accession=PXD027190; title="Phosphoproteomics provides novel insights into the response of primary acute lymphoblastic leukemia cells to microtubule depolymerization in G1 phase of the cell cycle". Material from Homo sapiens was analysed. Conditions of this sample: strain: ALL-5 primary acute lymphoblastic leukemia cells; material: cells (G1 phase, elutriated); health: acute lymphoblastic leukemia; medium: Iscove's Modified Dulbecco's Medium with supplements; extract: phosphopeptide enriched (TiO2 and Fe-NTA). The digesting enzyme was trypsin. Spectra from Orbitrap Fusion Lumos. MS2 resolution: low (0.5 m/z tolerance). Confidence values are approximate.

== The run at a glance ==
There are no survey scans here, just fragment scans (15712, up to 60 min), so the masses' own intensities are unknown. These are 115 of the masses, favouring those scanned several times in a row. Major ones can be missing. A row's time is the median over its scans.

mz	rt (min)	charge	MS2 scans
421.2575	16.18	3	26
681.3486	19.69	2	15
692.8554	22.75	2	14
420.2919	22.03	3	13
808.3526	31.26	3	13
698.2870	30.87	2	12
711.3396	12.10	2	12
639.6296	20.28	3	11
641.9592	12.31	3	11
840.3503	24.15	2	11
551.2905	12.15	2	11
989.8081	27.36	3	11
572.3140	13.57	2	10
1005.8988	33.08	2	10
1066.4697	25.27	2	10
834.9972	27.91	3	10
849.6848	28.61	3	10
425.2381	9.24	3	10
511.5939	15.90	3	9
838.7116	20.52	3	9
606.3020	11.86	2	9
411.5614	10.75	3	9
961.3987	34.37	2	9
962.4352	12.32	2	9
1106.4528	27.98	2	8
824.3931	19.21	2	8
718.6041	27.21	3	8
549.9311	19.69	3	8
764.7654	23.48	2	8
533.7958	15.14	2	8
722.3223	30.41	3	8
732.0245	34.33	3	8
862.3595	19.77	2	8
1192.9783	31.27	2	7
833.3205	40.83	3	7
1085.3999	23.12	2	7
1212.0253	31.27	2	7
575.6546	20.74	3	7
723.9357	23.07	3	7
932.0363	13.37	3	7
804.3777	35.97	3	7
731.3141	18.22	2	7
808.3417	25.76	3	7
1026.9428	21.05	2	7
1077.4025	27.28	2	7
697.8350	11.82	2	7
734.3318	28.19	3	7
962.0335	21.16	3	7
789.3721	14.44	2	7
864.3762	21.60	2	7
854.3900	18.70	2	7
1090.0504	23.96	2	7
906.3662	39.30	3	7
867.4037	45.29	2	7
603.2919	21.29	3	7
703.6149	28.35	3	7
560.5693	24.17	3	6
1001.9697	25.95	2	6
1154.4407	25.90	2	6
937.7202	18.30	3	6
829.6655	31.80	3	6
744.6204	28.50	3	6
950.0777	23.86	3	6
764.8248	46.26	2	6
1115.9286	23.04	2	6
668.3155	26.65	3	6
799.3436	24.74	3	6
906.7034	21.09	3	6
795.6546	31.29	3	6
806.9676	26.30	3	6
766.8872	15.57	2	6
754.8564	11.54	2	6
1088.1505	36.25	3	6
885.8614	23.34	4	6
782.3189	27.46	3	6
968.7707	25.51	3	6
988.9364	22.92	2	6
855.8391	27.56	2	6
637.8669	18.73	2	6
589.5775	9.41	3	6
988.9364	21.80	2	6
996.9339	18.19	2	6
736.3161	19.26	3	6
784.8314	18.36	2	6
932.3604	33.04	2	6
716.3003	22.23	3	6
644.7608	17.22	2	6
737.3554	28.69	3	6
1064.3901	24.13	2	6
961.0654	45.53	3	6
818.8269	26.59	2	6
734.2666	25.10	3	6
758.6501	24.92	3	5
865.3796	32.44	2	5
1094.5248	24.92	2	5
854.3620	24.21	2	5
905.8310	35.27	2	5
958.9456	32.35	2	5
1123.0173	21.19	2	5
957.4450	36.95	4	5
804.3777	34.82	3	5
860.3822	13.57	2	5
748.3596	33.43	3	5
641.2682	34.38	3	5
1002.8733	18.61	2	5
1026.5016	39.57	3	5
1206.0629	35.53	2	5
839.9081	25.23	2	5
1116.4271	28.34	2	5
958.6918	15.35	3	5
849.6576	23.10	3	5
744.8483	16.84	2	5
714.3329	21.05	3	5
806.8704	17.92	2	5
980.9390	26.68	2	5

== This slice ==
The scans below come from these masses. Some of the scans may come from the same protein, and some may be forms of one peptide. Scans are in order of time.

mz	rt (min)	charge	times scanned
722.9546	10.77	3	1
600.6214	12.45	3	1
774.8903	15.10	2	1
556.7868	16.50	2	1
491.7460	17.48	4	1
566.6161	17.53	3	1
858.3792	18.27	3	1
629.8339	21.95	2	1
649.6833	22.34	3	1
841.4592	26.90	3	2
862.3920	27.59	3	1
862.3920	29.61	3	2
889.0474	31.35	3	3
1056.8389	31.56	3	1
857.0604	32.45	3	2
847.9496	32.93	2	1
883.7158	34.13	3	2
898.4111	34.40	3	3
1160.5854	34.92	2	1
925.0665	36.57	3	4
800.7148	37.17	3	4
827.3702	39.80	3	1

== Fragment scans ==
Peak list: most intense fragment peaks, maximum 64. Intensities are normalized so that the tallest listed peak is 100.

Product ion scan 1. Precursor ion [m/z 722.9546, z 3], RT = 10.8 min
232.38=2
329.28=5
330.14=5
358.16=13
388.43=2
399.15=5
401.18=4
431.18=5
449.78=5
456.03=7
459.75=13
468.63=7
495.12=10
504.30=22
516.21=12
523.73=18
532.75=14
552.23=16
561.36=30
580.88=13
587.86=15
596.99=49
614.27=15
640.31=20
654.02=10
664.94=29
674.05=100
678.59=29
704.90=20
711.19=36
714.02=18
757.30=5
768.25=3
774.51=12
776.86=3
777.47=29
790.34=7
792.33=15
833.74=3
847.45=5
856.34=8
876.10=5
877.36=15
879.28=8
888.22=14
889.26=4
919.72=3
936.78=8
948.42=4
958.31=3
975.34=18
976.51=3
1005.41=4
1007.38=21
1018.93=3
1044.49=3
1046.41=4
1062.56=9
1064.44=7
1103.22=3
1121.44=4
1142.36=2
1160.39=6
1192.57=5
Peptide: (tmt)-SGGSGGC(cam)SGAGGASNC(cam)GTGS(ph)GR
Match confidence: 0.98
Ion assignments: 399.15 -> y3; 456.03 -> y4; 888.22 -> y8; 975.34 -> y9; 1160.39 -> y12; 580.88 -> y12++; 431.18 -> b3; 792.33 -> b7; 879.28 -> b8; 1007.38 -> b10; 504.30 -> b10++; 1064.44 -> b11; 532.75 -> b11++; 1121.44 -> b12; 561.36 -> b12++; 1192.57 -> b13; 596.99 -> b13++; 640.31 -> b14++; 777.47 -> b16++; 856.34 -> b18++; 358.16 -> y4-H3PO4; 516.21 -> y6-H3PO4; 757.30 -> y7-NH3; 790.34 -> y8-H3PO4; 877.36 -> y9-H3PO4; 958.31 -> y9-NH3; 948.42 -> y10-H3PO4; 1005.41 -> y11-H3PO4; 1142.36 -> y12-H2O; 587.86 -> b13-H2O++; 847.45 -> b18-H2O++; 523.73 -> b11-H2O++ or y10++; 552.23 -> y11++ or b12-H2O++; 614.27 -> y6 or b6-H2O; 889.26 -> y8 13C; 976.51 -> y9 13C

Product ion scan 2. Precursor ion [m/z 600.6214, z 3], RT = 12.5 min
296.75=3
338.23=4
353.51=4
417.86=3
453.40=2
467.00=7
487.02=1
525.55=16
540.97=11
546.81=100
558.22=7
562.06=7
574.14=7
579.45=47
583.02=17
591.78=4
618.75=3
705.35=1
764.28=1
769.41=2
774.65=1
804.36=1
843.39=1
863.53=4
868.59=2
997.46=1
Peptide: (tmt)-RHS(ph)LEVM(ox)NSM(ox)VR
Match confidence: 0.99
Ion assignments: 769.41 -> y6; 868.59 -> y7; 997.46 -> y8; 546.81 -> y9-H2O++; 296.75 -> b3-H3PO4++; 353.51 -> b4-H3PO4++; 417.86 -> b5-H3PO4++; 540.97 -> b7-H3PO4++

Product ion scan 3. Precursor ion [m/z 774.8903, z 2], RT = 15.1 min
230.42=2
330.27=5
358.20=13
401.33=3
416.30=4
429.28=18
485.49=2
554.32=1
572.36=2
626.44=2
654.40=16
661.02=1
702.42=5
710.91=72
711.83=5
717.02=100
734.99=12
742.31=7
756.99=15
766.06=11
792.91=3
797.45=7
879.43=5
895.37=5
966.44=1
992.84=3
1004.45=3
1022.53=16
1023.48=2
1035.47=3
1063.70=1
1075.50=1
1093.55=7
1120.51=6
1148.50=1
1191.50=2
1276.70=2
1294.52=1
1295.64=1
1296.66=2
Peptide: (tmt)-QAPQPQSS(ph)LQR
Match confidence: 0.95
Ion assignments: 416.30 -> y3; 895.37 -> y7; 1120.51 -> y9; 1191.50 -> y10; 358.20 -> b1; 429.28 -> b2; 654.40 -> b4; 879.43 -> b6; 966.44 -> b7; 572.36 -> y5-H3PO4; 797.45 -> y7-H3PO4; 1022.53 -> y9-H3PO4; 1093.55 -> y10-H3PO4; 1035.47 -> b8-H3PO4; 1276.70 -> b10-H3PO4; 330.27 -> a1; 401.33 -> a2; 766.06 -> precursor-H2O++

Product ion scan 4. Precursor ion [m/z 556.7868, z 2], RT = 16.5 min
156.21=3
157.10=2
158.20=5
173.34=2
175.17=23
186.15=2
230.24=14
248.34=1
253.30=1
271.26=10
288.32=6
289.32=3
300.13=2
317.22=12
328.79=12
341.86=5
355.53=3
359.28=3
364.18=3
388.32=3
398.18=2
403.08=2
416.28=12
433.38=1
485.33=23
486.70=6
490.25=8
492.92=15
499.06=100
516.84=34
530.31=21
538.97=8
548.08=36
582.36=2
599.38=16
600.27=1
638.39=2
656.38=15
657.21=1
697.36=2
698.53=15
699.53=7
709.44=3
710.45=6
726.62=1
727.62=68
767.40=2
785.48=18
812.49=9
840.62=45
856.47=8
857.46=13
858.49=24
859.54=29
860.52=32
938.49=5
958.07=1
Peptide: (tmt)-SVS(ph)NGALR
Match confidence: 0.80
Alternative assignments: (tmt)-S(ph)VSNGALR, 0.20
Ion assignments under the best match: 175.17 -> y1; 288.32 -> y2; 359.28 -> y3; 530.31 -> y5; 317.22 -> b1; 938.49 -> b7; 158.20 -> y1-NH3; 271.26 -> y2-NH3; 698.53 -> y7-H3PO4; 485.33 -> b3-H3PO4; 656.38 -> b5-H3PO4; 840.62 -> b7-H3PO4; 388.32 -> a2; 416.28 -> y4 or b2; 599.38 -> y6-H3PO4 or b4-H3PO4; 548.08 -> precursor-H2O++; 657.21 -> b5-H3PO4 13C; 699.53 -> y7-H3PO4 13C

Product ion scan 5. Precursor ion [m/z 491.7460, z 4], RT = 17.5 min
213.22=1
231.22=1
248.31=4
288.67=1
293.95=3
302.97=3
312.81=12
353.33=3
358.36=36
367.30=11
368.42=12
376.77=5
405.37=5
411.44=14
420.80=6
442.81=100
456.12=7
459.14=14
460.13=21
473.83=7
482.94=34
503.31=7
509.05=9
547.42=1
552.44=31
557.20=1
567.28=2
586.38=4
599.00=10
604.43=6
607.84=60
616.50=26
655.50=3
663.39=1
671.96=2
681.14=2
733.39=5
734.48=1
Peptide: (tmt)-IC(cam)TEQSNS(ph)PPPIRR
Match confidence: 0.75
Alternative assignments: (tmt)-IC(cam)TEQS(ph)NSPPPIRR, 0.25
Ion assignments under the best match: 368.42 -> y6++; 509.05 -> y8++; 552.44 -> y9++; 616.50 -> y10++; 411.44 -> y10+++; 681.14 -> y11++; 604.43 -> b3; 733.39 -> b4; 367.30 -> b4++; 460.13 -> y8-H3PO4++; 586.38 -> b3-H2O; 734.48 -> b4 13C

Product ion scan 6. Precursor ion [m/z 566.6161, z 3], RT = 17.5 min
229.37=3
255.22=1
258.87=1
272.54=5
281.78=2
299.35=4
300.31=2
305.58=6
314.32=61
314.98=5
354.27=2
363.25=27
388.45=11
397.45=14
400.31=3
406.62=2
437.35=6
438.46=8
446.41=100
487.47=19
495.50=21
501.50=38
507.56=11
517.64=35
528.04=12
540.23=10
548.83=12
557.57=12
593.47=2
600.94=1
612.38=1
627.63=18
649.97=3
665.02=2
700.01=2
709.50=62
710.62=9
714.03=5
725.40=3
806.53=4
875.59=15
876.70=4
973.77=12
Peptide: (tmt)-ARS(ph)TPS(ph)PVLQPR
Match confidence: 0.50
Alternative assignments: (tmt)-ARST(ph)PS(ph)PVLQPR, 0.45
Ion assignments under the best match: 272.54 -> y2; 400.31 -> y3; 709.50 -> y6; 973.77 -> y8; 487.47 -> y8++; 229.37 -> b2++; 725.40 -> b4; 593.47 -> b8++; 649.97 -> b9++; 875.59 -> y8-H3PO4; 438.46 -> y8-H3PO4++; 627.63 -> b4-H3PO4; 314.32 -> b4-H3PO4++; 446.41 -> b6-H3PO4++; 665.02 -> b10-H3PO4++; 495.50 -> b6++ or y4-H2O; 710.62 -> y6 13C

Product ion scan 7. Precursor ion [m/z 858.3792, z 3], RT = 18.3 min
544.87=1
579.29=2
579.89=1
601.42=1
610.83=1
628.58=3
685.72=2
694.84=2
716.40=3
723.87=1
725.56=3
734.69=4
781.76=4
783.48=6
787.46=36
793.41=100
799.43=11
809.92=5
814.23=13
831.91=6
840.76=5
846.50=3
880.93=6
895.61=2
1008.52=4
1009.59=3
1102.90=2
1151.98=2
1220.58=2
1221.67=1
Peptide: (tmt)-TNS(ph)SDSERS(ph)PDLGHSTQIPR
Match confidence: 0.40
Alternative assignments: (tmt)-TNSS(ph)DSERS(ph)PDLGHSTQIPR, 0.25; (tmt)-T(ph)NSSDSERS(ph)PDLGHSTQIPR, 0.20
Ion assignments under the best match: 895.61 -> y8; 1008.52 -> y9; 1220.58 -> y11; 814.23 -> b5; 783.48 -> b11++; 601.42 -> b4-H3PO4; 716.40 -> b5-H3PO4; 1102.90 -> b18-H3PO4++; 1009.59 -> y9 13C; 1221.67 -> y11 13C

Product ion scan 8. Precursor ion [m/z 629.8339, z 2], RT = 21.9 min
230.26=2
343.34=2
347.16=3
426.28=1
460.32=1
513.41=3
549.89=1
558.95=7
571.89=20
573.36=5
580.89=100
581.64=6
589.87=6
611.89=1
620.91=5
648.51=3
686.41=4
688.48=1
Peptide: (tmt)-LTS(ph)TSAITR
Match confidence: 0.50
Alternative assignments: (tmt)-LT(ph)STSAITR, 0.35
Ion assignments under the best match: 648.51 -> y6; 513.41 -> b3-H3PO4; 580.89 -> precursor-H3PO4++; 620.91 -> precursor-H2O++

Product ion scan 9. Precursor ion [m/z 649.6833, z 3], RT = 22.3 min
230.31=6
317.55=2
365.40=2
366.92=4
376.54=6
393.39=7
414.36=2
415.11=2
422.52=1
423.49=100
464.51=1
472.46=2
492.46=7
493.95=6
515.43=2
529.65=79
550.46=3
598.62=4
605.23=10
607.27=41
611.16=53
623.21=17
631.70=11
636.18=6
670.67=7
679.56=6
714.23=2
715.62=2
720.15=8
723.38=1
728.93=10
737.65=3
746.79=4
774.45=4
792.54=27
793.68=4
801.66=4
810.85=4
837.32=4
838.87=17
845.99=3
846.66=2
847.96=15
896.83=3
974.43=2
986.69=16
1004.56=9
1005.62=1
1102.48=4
Peptide: (tmt)-YVSGSS(ph)PDLVTRK(tmt)
Match confidence: 0.95
Ion assignments: 366.92 -> y4++; 423.49 -> y5++; 529.65 -> y7++; 393.39 -> b1; 492.46 -> b2; 1102.48 -> b8; 715.62 -> y4-NH3; 607.27 -> y9-H3PO4++; 636.18 -> y10-H3PO4++; 679.56 -> y11-H3PO4++; 792.54 -> b6-H3PO4; 1004.56 -> b8-H3PO4; 737.65 -> b12-H3PO4++; 793.68 -> b6-H3PO4 13C; 1005.62 -> b8-H3PO4 13C

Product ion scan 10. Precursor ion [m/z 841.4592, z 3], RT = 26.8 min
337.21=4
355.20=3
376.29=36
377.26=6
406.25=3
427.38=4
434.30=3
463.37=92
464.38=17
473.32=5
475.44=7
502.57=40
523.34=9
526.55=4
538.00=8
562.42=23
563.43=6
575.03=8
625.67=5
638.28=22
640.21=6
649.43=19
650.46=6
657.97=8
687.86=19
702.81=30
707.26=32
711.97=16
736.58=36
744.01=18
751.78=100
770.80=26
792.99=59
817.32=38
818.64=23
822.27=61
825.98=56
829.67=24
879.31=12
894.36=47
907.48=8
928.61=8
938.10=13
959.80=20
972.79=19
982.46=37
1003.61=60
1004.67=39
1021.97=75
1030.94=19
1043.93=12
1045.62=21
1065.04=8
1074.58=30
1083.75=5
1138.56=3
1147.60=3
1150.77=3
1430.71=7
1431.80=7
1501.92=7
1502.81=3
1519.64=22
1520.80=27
Peptide: (tmt)-LQQQAALS(ph)PTTAPAVSSVSK(tmt)
Match confidence: 0.90
Ion assignments: 376.29 -> y1; 463.37 -> y2; 562.42 -> y3; 649.43 -> y4; 736.58 -> y5; 1003.61 -> y8; 502.57 -> y8++; 1074.58 -> y9; 538.00 -> y9++; 687.86 -> y12++; 770.80 -> y13++; 982.46 -> b7; 1519.64 -> b12; 894.36 -> b15++; 1030.94 -> b18++; 625.67 -> b10-H3PO4++; 1430.71 -> b11-H2O; 1501.92 -> b12-H2O; 928.61 -> b16-H2O++; 1065.04 -> b19-H2O++; 818.64 -> y14-H2O++ or y6-NH3; 377.26 -> y1 13C; 464.38 -> y2 13C; 563.43 -> y3 13C; 650.46 -> y4 13C; 1004.67 -> y8 13C; 1431.80 -> b11-H2O 13C; 1502.81 -> b12-H2O 13C

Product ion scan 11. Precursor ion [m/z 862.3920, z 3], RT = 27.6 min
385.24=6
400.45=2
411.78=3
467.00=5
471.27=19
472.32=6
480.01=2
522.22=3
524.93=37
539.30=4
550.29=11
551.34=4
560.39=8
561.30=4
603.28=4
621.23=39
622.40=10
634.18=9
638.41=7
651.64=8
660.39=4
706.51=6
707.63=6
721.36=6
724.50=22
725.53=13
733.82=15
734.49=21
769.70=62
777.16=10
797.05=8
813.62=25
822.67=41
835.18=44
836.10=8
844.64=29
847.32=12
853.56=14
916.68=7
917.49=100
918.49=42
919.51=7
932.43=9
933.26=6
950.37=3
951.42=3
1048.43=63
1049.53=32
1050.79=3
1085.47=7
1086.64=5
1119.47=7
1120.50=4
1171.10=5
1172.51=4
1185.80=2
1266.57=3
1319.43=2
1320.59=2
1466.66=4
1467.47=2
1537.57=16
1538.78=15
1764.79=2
Peptide: (tmt)-SAMDSPVPASM(ox)FAPEPSS(ph)PGAAR
Match confidence: 0.95
Ion assignments: 471.27 -> y5; 638.41 -> y6; 822.67 -> y8; 411.78 -> y8++; 1048.43 -> y10; 524.93 -> y10++; 1119.47 -> y11; 560.39 -> y11++; 1266.57 -> y12; 707.63 -> y13++; 835.18 -> y16++; 721.36 -> b5; 917.49 -> b7; 1085.47 -> b9; 1172.51 -> b10; 1319.43 -> b11; 660.39 -> b11++; 1466.66 -> b12; 733.82 -> b12++; 1537.57 -> b13; 769.70 -> b13++; 724.50 -> y8-H3PO4; 853.56 -> y9-H3PO4; 950.37 -> y10-H3PO4; 1050.79 -> y21-H3PO4++; 651.64 -> b11-H2O++; 634.18 -> b4 or y12++; 472.32 -> y5 13C; 725.53 -> y8-H3PO4 13C; 918.49 -> b7 13C; 1049.53 -> y10 13C; 1086.64 -> b9 13C; 1120.50 -> y11 13C; 1320.59 -> b11 13C; 1467.47 -> b12 13C

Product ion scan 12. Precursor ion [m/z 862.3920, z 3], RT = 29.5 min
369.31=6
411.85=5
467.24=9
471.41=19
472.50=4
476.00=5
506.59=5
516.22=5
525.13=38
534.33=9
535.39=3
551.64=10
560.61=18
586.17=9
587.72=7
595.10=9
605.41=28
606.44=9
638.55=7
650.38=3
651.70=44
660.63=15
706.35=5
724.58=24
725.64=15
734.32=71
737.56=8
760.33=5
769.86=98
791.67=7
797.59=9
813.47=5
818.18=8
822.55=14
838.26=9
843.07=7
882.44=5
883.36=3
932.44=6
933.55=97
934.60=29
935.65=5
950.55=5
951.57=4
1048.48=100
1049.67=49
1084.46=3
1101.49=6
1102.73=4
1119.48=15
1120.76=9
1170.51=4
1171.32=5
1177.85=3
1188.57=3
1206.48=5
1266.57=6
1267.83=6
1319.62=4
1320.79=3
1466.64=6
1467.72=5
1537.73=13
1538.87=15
Same precursor as scan 11, but 2 min later. A modification may sit on another residue here, which would move the fragments between the two sites. Shared peaks include that scan's y5, y8, y8++, y10, y10++, y11, y11++ and y12.
Peptide: (tmt)-SAM(ox)DSPVPASMFAPEPSS(ph)PGAAR
Match confidence: 0.90
Alternative assignments: (tmt)-SAM(ox)DSPVPASMFAPEPS(ph)SPGAAR, 0.10
Ion assignments under the best match: 471.41 -> y5; 822.55 -> y8; 411.85 -> y8++; 1048.48 -> y10; 525.13 -> y10++; 1119.48 -> y11; 560.61 -> y11++; 1266.57 -> y12; 737.56 -> b5; 933.55 -> b7; 1188.57 -> b10; 595.10 -> b10++; 1319.62 -> b11; 660.63 -> b11++; 734.32 -> b12++; 1537.73 -> b13; 769.86 -> b13++; 882.44 -> b15++; 724.58 -> y8-H3PO4; 950.55 -> y10-H3PO4; 476.00 -> y10-H3PO4++; 651.70 -> b11-H2O++; 818.18 -> b14++ or y16-H2O++; 472.50 -> y5 13C; 934.60 -> b7 13C; 1049.67 -> y10 13C; 1320.79 -> b11 13C

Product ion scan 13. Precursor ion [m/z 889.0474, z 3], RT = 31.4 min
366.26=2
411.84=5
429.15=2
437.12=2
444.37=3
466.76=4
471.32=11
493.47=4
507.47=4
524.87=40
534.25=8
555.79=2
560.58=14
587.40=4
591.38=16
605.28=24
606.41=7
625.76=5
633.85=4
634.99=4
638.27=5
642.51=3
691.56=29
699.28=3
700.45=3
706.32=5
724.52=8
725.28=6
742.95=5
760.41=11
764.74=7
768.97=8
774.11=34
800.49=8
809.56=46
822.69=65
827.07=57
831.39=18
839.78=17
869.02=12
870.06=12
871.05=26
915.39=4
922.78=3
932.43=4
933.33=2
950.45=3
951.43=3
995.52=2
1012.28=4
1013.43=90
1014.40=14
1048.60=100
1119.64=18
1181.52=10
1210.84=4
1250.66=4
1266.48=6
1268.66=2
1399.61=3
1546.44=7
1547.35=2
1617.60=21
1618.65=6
Compared with scan 11, this peptide measures about 79.97 Da heavier. Recurring here: scan 11's y6, y8, y8++, y10, y10++, y11, y11++ and y12. Moved by the same mass, divided by the ion's charge: that scan's b11 to 1399.61, b11++ to 700.45, b12++ to 774.11, b13 to 1617.60, b13++ to 809.56.
Peptide: (tmt)-SAM(ox)DS(ph)PVPASMFAPEPSS(ph)PGAAR
Match confidence: 0.85
Alternative assignments: (tmt)-S(ph)AM(ox)DSPVPASMFAPEPSS(ph)PGAAR, 0.15
Ion assignments under the best match: 471.32 -> y5; 638.27 -> y6; 822.69 -> y8; 411.84 -> y8++; 1048.60 -> y10; 524.87 -> y10++; 1119.64 -> y11; 560.58 -> y11++; 1266.48 -> y12; 633.85 -> y12++; 699.28 -> y13++; 742.95 -> y14++; 827.07 -> y16++; 1013.43 -> b7; 1181.52 -> b9; 591.38 -> b9++; 1268.66 -> b10; 1399.61 -> b11; 700.45 -> b11++; 774.11 -> b12++; 1617.60 -> b13; 809.56 -> b13++; 724.52 -> y8-H3PO4; 950.45 -> y10-H3PO4; 915.39 -> b7-H3PO4; 995.52 -> b7-H2O; 1250.66 -> b10-H2O; 691.56 -> b11-H2O++; 760.41 -> b13-H3PO4++; 800.49 -> b13-H2O++; 1014.40 -> b7 13C; 1618.65 -> b13 13C

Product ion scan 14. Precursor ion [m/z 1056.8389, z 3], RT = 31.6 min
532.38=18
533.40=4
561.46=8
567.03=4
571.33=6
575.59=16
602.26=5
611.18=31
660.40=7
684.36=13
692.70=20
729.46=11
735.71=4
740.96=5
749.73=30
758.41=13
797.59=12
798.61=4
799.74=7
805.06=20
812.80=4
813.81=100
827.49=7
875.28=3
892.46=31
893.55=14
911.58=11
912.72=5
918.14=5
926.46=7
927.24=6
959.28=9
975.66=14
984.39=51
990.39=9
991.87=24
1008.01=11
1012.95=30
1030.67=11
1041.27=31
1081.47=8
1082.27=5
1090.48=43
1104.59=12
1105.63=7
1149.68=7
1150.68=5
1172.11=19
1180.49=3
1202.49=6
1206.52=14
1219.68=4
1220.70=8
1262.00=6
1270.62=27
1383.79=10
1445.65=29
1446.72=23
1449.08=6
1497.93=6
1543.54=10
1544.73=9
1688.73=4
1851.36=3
Peptide: (tmt)-NLNIINTHAYNQPEDLVYS(ph)QPEMR
Match confidence: 0.99
Ion assignments: 532.38 -> y4; 660.40 -> y5; 990.39 -> y7; 1202.49 -> y9; 1446.72 -> y11; 571.33 -> b3; 797.59 -> b5; 911.58 -> b6; 1149.68 -> b8; 575.59 -> b8++; 1220.70 -> b9; 611.18 -> b9++; 692.70 -> b10++; 1497.93 -> b11; 749.73 -> b11++; 813.81 -> b12++; 984.39 -> b15++; 1090.48 -> b17++; 729.46 -> y6-H3PO4; 892.46 -> y7-H3PO4; 1104.59 -> y9-H3PO4; 1219.68 -> y10-H3PO4; 1206.52 -> b19-H3PO4++; 1270.62 -> b20-H3PO4++; 1449.08 -> b23-H3PO4++; 533.40 -> y4 13C; 798.61 -> b5 13C; 912.72 -> b6 13C; 1105.63 -> y9-H3PO4 13C; 1150.68 -> b8 13C

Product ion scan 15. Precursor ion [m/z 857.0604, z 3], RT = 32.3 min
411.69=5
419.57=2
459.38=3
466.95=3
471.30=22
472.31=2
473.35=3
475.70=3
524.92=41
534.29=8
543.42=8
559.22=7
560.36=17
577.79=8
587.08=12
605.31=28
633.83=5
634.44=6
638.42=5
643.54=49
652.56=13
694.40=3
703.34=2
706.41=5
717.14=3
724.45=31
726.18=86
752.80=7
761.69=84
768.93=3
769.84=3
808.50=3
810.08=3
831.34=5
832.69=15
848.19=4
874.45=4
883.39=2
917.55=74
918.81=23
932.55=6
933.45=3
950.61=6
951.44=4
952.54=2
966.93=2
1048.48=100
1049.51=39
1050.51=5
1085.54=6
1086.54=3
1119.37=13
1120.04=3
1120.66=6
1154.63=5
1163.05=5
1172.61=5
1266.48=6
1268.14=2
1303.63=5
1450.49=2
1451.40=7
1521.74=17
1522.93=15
Compared with scan 11, this peptide measures about 15.99 Da lighter. Recurring here: scan 11's y5, y6, y8++, y10, y10++, y11, y11++ and y12. Shifted by that mass, divided by the ion's charge: that scan's b11 to 1303.63, b11++ to 652.56, b12++ to 726.18, b13 to 1521.74, b13++ to 761.69.
Peptide: (tmt)-SAMDSPVPASMFAPEPSS(ph)PGAAR
Match confidence: 0.90
Alternative assignments: (tmt)-SAMDSPVPASMFAPEPS(ph)SPGAAR, 0.05
Ion assignments under the best match: 471.30 -> y5; 638.42 -> y6; 411.69 -> y8++; 1048.48 -> y10; 524.92 -> y10++; 1119.37 -> y11; 560.36 -> y11++; 1266.48 -> y12; 633.83 -> y12++; 917.55 -> b7; 1085.54 -> b9; 1172.61 -> b10; 587.08 -> b10++; 1303.63 -> b11; 652.56 -> b11++; 726.18 -> b12++; 1521.74 -> b13; 761.69 -> b13++; 810.08 -> b14++; 874.45 -> b15++; 724.45 -> y8-H3PO4; 950.61 -> y10-H3PO4; 703.34 -> b5-H2O; 1154.63 -> b10-H2O; 643.54 -> b11-H2O++; 472.31 -> y5 13C; 1049.51 -> y10 13C; 1086.54 -> b9 13C; 1522.93 -> b13 13C

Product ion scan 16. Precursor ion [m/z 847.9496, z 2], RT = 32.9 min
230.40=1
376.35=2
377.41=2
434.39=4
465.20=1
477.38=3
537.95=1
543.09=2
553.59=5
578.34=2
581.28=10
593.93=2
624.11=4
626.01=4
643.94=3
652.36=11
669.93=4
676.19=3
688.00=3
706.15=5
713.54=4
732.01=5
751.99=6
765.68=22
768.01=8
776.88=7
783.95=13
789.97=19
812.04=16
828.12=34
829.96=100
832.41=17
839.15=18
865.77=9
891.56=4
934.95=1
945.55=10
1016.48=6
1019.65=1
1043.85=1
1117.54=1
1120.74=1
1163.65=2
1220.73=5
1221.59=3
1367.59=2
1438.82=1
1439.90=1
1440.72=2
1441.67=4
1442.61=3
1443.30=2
Peptide: (tmt)-FGFAIGS(ph)QTTK(tmt)
Match confidence: 0.99
Ion assignments: 376.35 -> y1; 477.38 -> y2; 578.34 -> y3; 434.39 -> b2; 581.28 -> b3; 652.36 -> b4; 765.68 -> b5; 1117.54 -> b8; 832.41 -> y6-H3PO4; 945.55 -> y7-H3PO4; 1016.48 -> y8-H3PO4; 1163.65 -> y9-H3PO4; 1220.73 -> y10-H3PO4; 891.56 -> b7-H3PO4; 1019.65 -> b8-H3PO4; 1120.74 -> b9-H3PO4; 839.15 -> precursor-H2O++

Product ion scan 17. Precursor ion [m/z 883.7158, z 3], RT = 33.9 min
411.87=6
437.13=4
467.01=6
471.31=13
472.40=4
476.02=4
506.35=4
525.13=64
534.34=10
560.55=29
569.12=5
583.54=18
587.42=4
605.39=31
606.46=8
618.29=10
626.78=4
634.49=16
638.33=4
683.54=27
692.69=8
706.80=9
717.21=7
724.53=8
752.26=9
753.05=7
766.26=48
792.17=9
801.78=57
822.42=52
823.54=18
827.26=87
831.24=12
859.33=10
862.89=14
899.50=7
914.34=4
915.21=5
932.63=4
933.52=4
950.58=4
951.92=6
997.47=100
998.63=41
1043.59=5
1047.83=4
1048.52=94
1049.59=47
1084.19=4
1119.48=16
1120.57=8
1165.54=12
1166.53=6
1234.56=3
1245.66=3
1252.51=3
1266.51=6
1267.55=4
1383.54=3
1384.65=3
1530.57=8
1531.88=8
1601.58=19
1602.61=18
Against scan 15, the neutral mass is about 79.97 Da heavier. The peaks in common include scan 15's y5, y6, y8++, y10, y10++, y11, y11++ and y12. Moved by the same mass, divided by the ion's charge: scan 15's b7 to 997.47, b9 to 1165.54, b10 to 1252.51, b11 to 1383.54, b12++ to 766.26.
Peptide: (tmt)-SAMDS(ph)PVPASMFAPEPSS(ph)PGAAR
Match confidence: 0.90
Ion assignments: 471.31 -> y5; 638.33 -> y6; 822.42 -> y8; 411.87 -> y8++; 1048.52 -> y10; 525.13 -> y10++; 1119.48 -> y11; 560.55 -> y11++; 1266.51 -> y12; 827.26 -> y16++; 997.47 -> b7; 1165.54 -> b9; 583.54 -> b9++; 1252.51 -> b10; 1383.54 -> b11; 1530.57 -> b12; 766.26 -> b12++; 801.78 -> b13++; 724.53 -> y8-H3PO4; 950.58 -> y10-H3PO4; 899.50 -> b7-H3PO4; 1234.56 -> b10-H2O; 683.54 -> b11-H2O++; 752.26 -> b13-H3PO4++; 472.40 -> y5 13C; 823.54 -> y8 13C; 998.63 -> b7 13C; 1049.59 -> y10 13C; 1120.57 -> y11 13C; 1166.53 -> b9 13C; 1267.55 -> y12 13C; 1384.65 -> b11 13C

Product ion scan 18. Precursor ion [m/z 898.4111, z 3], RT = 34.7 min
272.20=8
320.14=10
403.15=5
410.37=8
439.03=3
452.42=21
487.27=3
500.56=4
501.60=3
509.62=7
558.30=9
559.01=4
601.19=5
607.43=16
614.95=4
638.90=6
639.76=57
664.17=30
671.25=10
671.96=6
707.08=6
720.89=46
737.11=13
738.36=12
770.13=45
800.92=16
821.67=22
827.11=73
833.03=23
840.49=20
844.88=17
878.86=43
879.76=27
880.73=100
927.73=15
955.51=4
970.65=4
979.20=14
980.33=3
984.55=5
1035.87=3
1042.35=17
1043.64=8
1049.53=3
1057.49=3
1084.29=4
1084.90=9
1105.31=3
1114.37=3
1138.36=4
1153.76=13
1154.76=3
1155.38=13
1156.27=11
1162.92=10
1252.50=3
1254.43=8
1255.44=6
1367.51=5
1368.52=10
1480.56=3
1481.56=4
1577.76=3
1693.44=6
Peptide: (tmt)-GRLT(ph)PS(ph)PDIIVLSDNEASS(ph)PR
Match confidence: 0.75
Alternative assignments: (tmt)-GRLT(ph)PS(ph)PDIIVLSDNEAS(ph)SPR, 0.05
Ion assignments under the best match: 272.20 -> y2; 439.03 -> y3; 840.49 -> y7; 955.51 -> y8; 1042.35 -> y9; 1155.38 -> y10; 1254.43 -> y11; 1367.51 -> y12; 1480.56 -> y13; 979.20 -> y17++; 737.11 -> b4; 607.43 -> b8++; 664.17 -> b9++; 770.13 -> b11++; 927.73 -> b14++; 1084.90 -> b17++; 1057.49 -> y10-H3PO4; 1138.36 -> y10-NH3; 1577.76 -> y14-H2O; 320.14 -> b4-H3PO4++; 452.42 -> b6-H3PO4++; 558.30 -> b8-H3PO4++; 614.95 -> b9-H3PO4++; 671.25 -> b10-H3PO4++; 878.86 -> b14-H3PO4++; 1035.87 -> b17-H3PO4++; 1162.92 -> b19-H3PO4++; 1156.27 -> y10 13C; 1255.44 -> y11 13C

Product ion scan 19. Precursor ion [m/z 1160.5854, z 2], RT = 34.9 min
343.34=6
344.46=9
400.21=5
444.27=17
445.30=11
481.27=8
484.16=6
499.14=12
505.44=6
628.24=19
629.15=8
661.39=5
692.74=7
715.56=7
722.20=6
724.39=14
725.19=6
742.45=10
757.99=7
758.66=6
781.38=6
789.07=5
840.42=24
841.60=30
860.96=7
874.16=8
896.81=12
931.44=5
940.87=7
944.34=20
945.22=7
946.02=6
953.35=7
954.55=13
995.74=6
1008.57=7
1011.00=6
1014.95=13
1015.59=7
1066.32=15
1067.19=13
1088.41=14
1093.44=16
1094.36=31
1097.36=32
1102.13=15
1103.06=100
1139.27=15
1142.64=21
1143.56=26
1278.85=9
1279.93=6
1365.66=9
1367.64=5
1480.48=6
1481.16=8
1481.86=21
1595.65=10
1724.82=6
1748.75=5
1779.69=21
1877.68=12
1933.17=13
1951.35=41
Peptide: (tmt)-LTPSPDIIVLSDNEASS(ph)PR
Match confidence: 0.75
Alternative assignments: (tmt)-LTPSPDIIVLSDNEAS(ph)SPR, 0.20
Ion assignments under the best match: 1367.64 -> y12; 1480.48 -> y13; 1595.65 -> y14; 1779.69 -> y16; 343.34 -> b1; 444.27 -> b2; 840.42 -> b6; 953.35 -> b7; 1066.32 -> b8; 1278.85 -> b10; 1365.66 -> b11; 499.14 -> y5-H3PO4; 742.45 -> y7-H3PO4; 944.34 -> y9-H3PO4; 841.60 -> y16-H3PO4++; 628.24 -> b4 or y6-H3PO4; 945.22 -> y9-H3PO4 13C; 1279.93 -> b10 13C

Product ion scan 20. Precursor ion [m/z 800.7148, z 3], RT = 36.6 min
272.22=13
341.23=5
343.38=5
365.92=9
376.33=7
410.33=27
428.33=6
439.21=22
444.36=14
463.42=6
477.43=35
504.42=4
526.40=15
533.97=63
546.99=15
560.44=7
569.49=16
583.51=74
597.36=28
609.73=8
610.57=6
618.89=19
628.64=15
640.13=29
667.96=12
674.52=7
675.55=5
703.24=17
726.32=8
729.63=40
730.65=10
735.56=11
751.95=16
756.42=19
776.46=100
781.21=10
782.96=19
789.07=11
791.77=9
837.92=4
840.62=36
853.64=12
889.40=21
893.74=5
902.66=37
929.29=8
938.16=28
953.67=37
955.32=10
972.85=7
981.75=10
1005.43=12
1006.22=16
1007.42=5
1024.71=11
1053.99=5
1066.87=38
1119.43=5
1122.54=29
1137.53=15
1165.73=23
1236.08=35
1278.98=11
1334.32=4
Peptide: (tmt)-LTPSPDIIVLS(ph)DNEASS(ph)PR
Match confidence: 0.95
Ion assignments: 272.22 -> y2; 439.21 -> y3; 526.40 -> y4; 597.36 -> y5; 726.32 -> y6; 955.32 -> y8; 1122.54 -> y9; 667.96 -> y11++; 343.38 -> b1; 444.36 -> b2; 628.64 -> b4; 953.67 -> b7; 477.43 -> b7++; 1066.87 -> b8; 533.97 -> b8++; 1165.73 -> b9; 583.51 -> b9++; 1278.98 -> b10; 640.13 -> b10++; 902.66 -> b14++; 938.16 -> b15++; 981.75 -> b16++; 341.23 -> y3-H3PO4; 428.33 -> y4-H3PO4; 1137.53 -> y10-H3PO4; 569.49 -> y10-H3PO4++; 674.52 -> b11-H3PO4++; 789.07 -> b13-H3PO4++; 853.64 -> b14-H3PO4++; 893.74 -> b14-H2O++; 889.40 -> b15-H3PO4++; 929.29 -> b15-H2O++; 972.85 -> b16-H2O++; 781.21 -> b12++ or y13++; 840.62 -> b6 or y7

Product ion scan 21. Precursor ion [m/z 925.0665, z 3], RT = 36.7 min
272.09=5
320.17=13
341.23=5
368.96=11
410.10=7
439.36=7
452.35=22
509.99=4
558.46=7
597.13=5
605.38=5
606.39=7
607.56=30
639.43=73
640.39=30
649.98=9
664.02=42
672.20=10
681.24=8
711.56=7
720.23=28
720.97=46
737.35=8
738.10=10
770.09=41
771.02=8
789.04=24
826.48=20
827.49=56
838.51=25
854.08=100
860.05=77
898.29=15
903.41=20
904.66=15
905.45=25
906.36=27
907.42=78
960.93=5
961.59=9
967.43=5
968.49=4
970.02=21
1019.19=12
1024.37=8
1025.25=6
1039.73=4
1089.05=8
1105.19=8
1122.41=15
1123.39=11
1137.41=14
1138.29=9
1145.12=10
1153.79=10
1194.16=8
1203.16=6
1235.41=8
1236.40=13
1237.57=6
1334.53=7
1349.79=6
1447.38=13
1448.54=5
Relative to scan 20, this peptide measures about 373.06 Da heavier. Recurring here: scan 20's y2, y3, y5 and y9. Moved by the same mass, divided by the ion's charge: scan 20's b7++ to 664.02 (b9++ here), b9++ to 770.09 (b11++ here), b10++ to 826.48 (b12++ here), b14++ to 1089.05 (b16++ here).
Peptide: (tmt)-GRLT(ph)PS(ph)PDIIVLS(ph)DNEASS(ph)PR
Match confidence: 0.75
Alternative assignments: (tmt)-GRLT(ph)PS(ph)PDIIVLS(ph)DNEAS(ph)SPR, 0.05; (tmt)-GRLT(ph)PS(ph)PDIIVLSDNEAS(ph)S(ph)PR, 0.05
Ion assignments under the best match: 272.09 -> y2; 439.36 -> y3; 597.13 -> y5; 1122.41 -> y9; 1235.41 -> y10; 1334.53 -> y11; 1447.38 -> y12; 838.51 -> y14++; 1019.19 -> y17++; 737.35 -> b4; 607.56 -> b8++; 664.02 -> b9++; 770.09 -> b11++; 826.48 -> b12++; 967.43 -> b14++; 1089.05 -> b16++; 341.23 -> y3-H3PO4; 1137.41 -> y10-H3PO4; 1349.79 -> y12-H3PO4; 961.59 -> y16-H2O++; 970.02 -> y17-H3PO4++; 639.43 -> b4-H3PO4; 320.17 -> b4-H3PO4++; 368.96 -> b5-H3PO4++; 903.41 -> b6-H3PO4; 452.35 -> b6-H3PO4++; 558.46 -> b8-H3PO4++; 711.56 -> b10-H2O++; 720.23 -> b10++ or b4-NH3; 640.39 -> b4-H3PO4 13C; 1123.39 -> y9 13C; 1138.29 -> y10-H3PO4 13C; 1448.54 -> y12 13C

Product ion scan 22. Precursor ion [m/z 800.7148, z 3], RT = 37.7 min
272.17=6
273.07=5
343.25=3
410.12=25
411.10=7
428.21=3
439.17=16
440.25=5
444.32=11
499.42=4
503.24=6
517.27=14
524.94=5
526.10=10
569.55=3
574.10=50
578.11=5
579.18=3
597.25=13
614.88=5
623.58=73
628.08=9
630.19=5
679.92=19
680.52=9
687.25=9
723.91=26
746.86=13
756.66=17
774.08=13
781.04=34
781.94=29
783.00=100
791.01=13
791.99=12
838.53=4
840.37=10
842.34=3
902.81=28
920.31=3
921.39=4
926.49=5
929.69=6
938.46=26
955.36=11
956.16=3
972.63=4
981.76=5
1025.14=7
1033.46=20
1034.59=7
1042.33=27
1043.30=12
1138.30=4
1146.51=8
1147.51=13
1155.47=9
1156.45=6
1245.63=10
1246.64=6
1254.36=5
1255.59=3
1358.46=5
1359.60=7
Same precursor as scan 20. A modification may sit on another residue here, which would move the fragments between the two sites. The peaks in common include that scan's b1, b2, b14++, y2, y3, y4, y5 and y8.
Peptide: (tmt)-LTPS(ph)PDIIVLSDNEASS(ph)PR
Match confidence: 0.85
Alternative assignments: (tmt)-LTPS(ph)PDIIVLSDNEAS(ph)SPR, 0.10
Ion assignments under the best match: 272.17 -> y2; 439.17 -> y3; 526.10 -> y4; 597.25 -> y5; 840.37 -> y7; 955.36 -> y8; 1042.33 -> y9; 1155.47 -> y10; 628.08 -> y11++; 343.25 -> b1; 444.32 -> b2; 920.31 -> b6; 1033.46 -> b7; 517.27 -> b7++; 1146.51 -> b8; 1245.63 -> b9; 623.58 -> b9++; 679.92 -> b10++; 781.04 -> b12++; 902.81 -> b14++; 428.21 -> y4-H3PO4; 499.42 -> y5-H3PO4; 921.39 -> y16-H2O++; 972.63 -> b16-H2O++; 574.10 -> b8++ or b9-H3PO4++; 440.25 -> y3 13C; 1034.59 -> b7 13C; 1043.30 -> y9 13C; 1156.45 -> y10 13C; 1246.64 -> b9 13C

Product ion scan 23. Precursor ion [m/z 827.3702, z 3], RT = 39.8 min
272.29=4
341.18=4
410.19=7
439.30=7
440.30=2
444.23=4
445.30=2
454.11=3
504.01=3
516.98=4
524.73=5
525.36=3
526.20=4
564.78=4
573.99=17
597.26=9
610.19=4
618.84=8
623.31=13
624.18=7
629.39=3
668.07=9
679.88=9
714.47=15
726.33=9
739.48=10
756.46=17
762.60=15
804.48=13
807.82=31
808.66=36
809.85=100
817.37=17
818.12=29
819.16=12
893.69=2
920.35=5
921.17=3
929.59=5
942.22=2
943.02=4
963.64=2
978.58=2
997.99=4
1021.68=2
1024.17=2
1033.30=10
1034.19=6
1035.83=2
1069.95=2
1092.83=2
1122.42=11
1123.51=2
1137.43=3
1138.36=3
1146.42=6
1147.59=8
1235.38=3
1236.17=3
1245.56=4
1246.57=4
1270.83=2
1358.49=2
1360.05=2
Against scan 20, this peptide measures about 79.97 Da heavier. The peaks in common include that scan's b2, y2, y3, y4, y5, y6, y9 and y11++. Shifted by that mass, divided by the ion's charge: that scan's b7 to 1033.30, b8++ to 573.99, b9 to 1245.56, b9++ to 623.31, b10++ to 679.88.
Peptide: (tmt)-LTPS(ph)PDIIVLS(ph)DNEASS(ph)PR
Match confidence: 0.90
Ion assignments: 272.29 -> y2; 439.30 -> y3; 526.20 -> y4; 597.26 -> y5; 726.33 -> y6; 1122.42 -> y9; 1235.38 -> y10; 668.07 -> y11++; 444.23 -> b2; 920.35 -> b6; 1033.30 -> b7; 573.99 -> b8++; 1245.56 -> b9; 623.31 -> b9++; 679.88 -> b10++; 1021.68 -> b16++; 341.18 -> y3-H3PO4; 1137.43 -> y10-H3PO4; 1147.59 -> b9-H3PO4; 714.47 -> b11-H3PO4++; 893.69 -> b14-H3PO4++; 440.30 -> y3 13C; 445.30 -> b2 13C; 921.17 -> b6 13C; 1034.19 -> b7 13C; 1123.51 -> y9 13C; 1138.36 -> y10-H3PO4 13C

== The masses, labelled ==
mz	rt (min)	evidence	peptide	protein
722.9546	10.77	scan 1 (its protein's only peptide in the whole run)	(tmt)-SGGSGGC(cam)SGAGGASNC(cam)GTGS(ph)GR	SPCS2 (rests on one peptide)
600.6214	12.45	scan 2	(tmt)-RHS(ph)LEVM(ox)NSM(ox)VR	PTPN14
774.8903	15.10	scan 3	(tmt)-QAPQPQSS(ph)LQR	GATAD2B
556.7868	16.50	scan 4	(tmt)-SVS(ph)NGALR (site uncertain)	PTPN14
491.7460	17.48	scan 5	(tmt)-IC(cam)TEQSNS(ph)PPPIRR (site uncertain)	PTPN14
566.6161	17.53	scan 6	(tmt)-ARS(ph)TPS(ph)PVLQPR (site uncertain)	DOT1L
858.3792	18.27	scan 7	(tmt)-TNS(ph)SDSERS(ph)PDLGHSTQIPR (site uncertain)	PACS1
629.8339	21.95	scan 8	(tmt)-LTS(ph)TSAITR (site uncertain)	PACS1
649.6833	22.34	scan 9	(tmt)-YVSGSS(ph)PDLVTRK(tmt)	PTPN14
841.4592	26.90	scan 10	(tmt)-LQQQAALS(ph)PTTAPAVSSVSK(tmt)	GATAD2B
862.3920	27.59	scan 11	(tmt)-SAMDSPVPASM(ox)FAPEPSS(ph)PGAAR	GTPBP1
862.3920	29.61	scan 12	(tmt)-SAM(ox)DSPVPASMFAPEPSS(ph)PGAAR (site uncertain)	GTPBP1
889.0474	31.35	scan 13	(tmt)-SAM(ox)DS(ph)PVPASMFAPEPSS(ph)PGAAR (site uncertain)	GTPBP1
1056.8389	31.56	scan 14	(tmt)-NLNIINTHAYNQPEDLVYS(ph)QPEMR	PTPN14
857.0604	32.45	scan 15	(tmt)-SAMDSPVPASMFAPEPSS(ph)PGAAR (site uncertain)	GTPBP1
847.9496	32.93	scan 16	(tmt)-FGFAIGS(ph)QTTK(tmt)	PCNP
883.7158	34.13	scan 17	(tmt)-SAMDS(ph)PVPASMFAPEPSS(ph)PGAAR	GTPBP1
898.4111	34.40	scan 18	(tmt)-GRLT(ph)PS(ph)PDIIVLSDNEASS(ph)PR (site uncertain)	GATAD2B
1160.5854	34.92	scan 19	(tmt)-LTPSPDIIVLSDNEASS(ph)PR (site uncertain)	GATAD2B
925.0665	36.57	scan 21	(tmt)-GRLT(ph)PS(ph)PDIIVLS(ph)DNEASS(ph)PR (site uncertain)	GATAD2B
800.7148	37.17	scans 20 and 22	(tmt)-LTPSPDIIVLS(ph)DNEASS(ph)PR	GATAD2B
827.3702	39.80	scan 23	(tmt)-LTPS(ph)PDIIVLS(ph)DNEASS(ph)PR	GATAD2B

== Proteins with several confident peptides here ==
- Scans 2, 4, 5, 9 and 14: 5 peptides of Tyrosine-protein phosphatase non-receptor type 14 (PTPN14, Q15678). These scans cover residues 307-320, 468-491, 589-601, 640-651 and 758-765 of its 1187 residues.
- Scans 3, 10, 18, 19, 20, 21, 22 and 23: 4 peptides of Transcriptional repressor p66-beta (GATAD2B, Q8WXI9). These scans cover residues 117-137, 479-498 and 510-520 of its 593 residues.
- Scans 7 and 8: 2 peptides of Phosphofurin acidic cluster sorting protein 1 (PACS1, Q6VY07). These scans cover residues 318-326 and 526-545 of its 963 residues.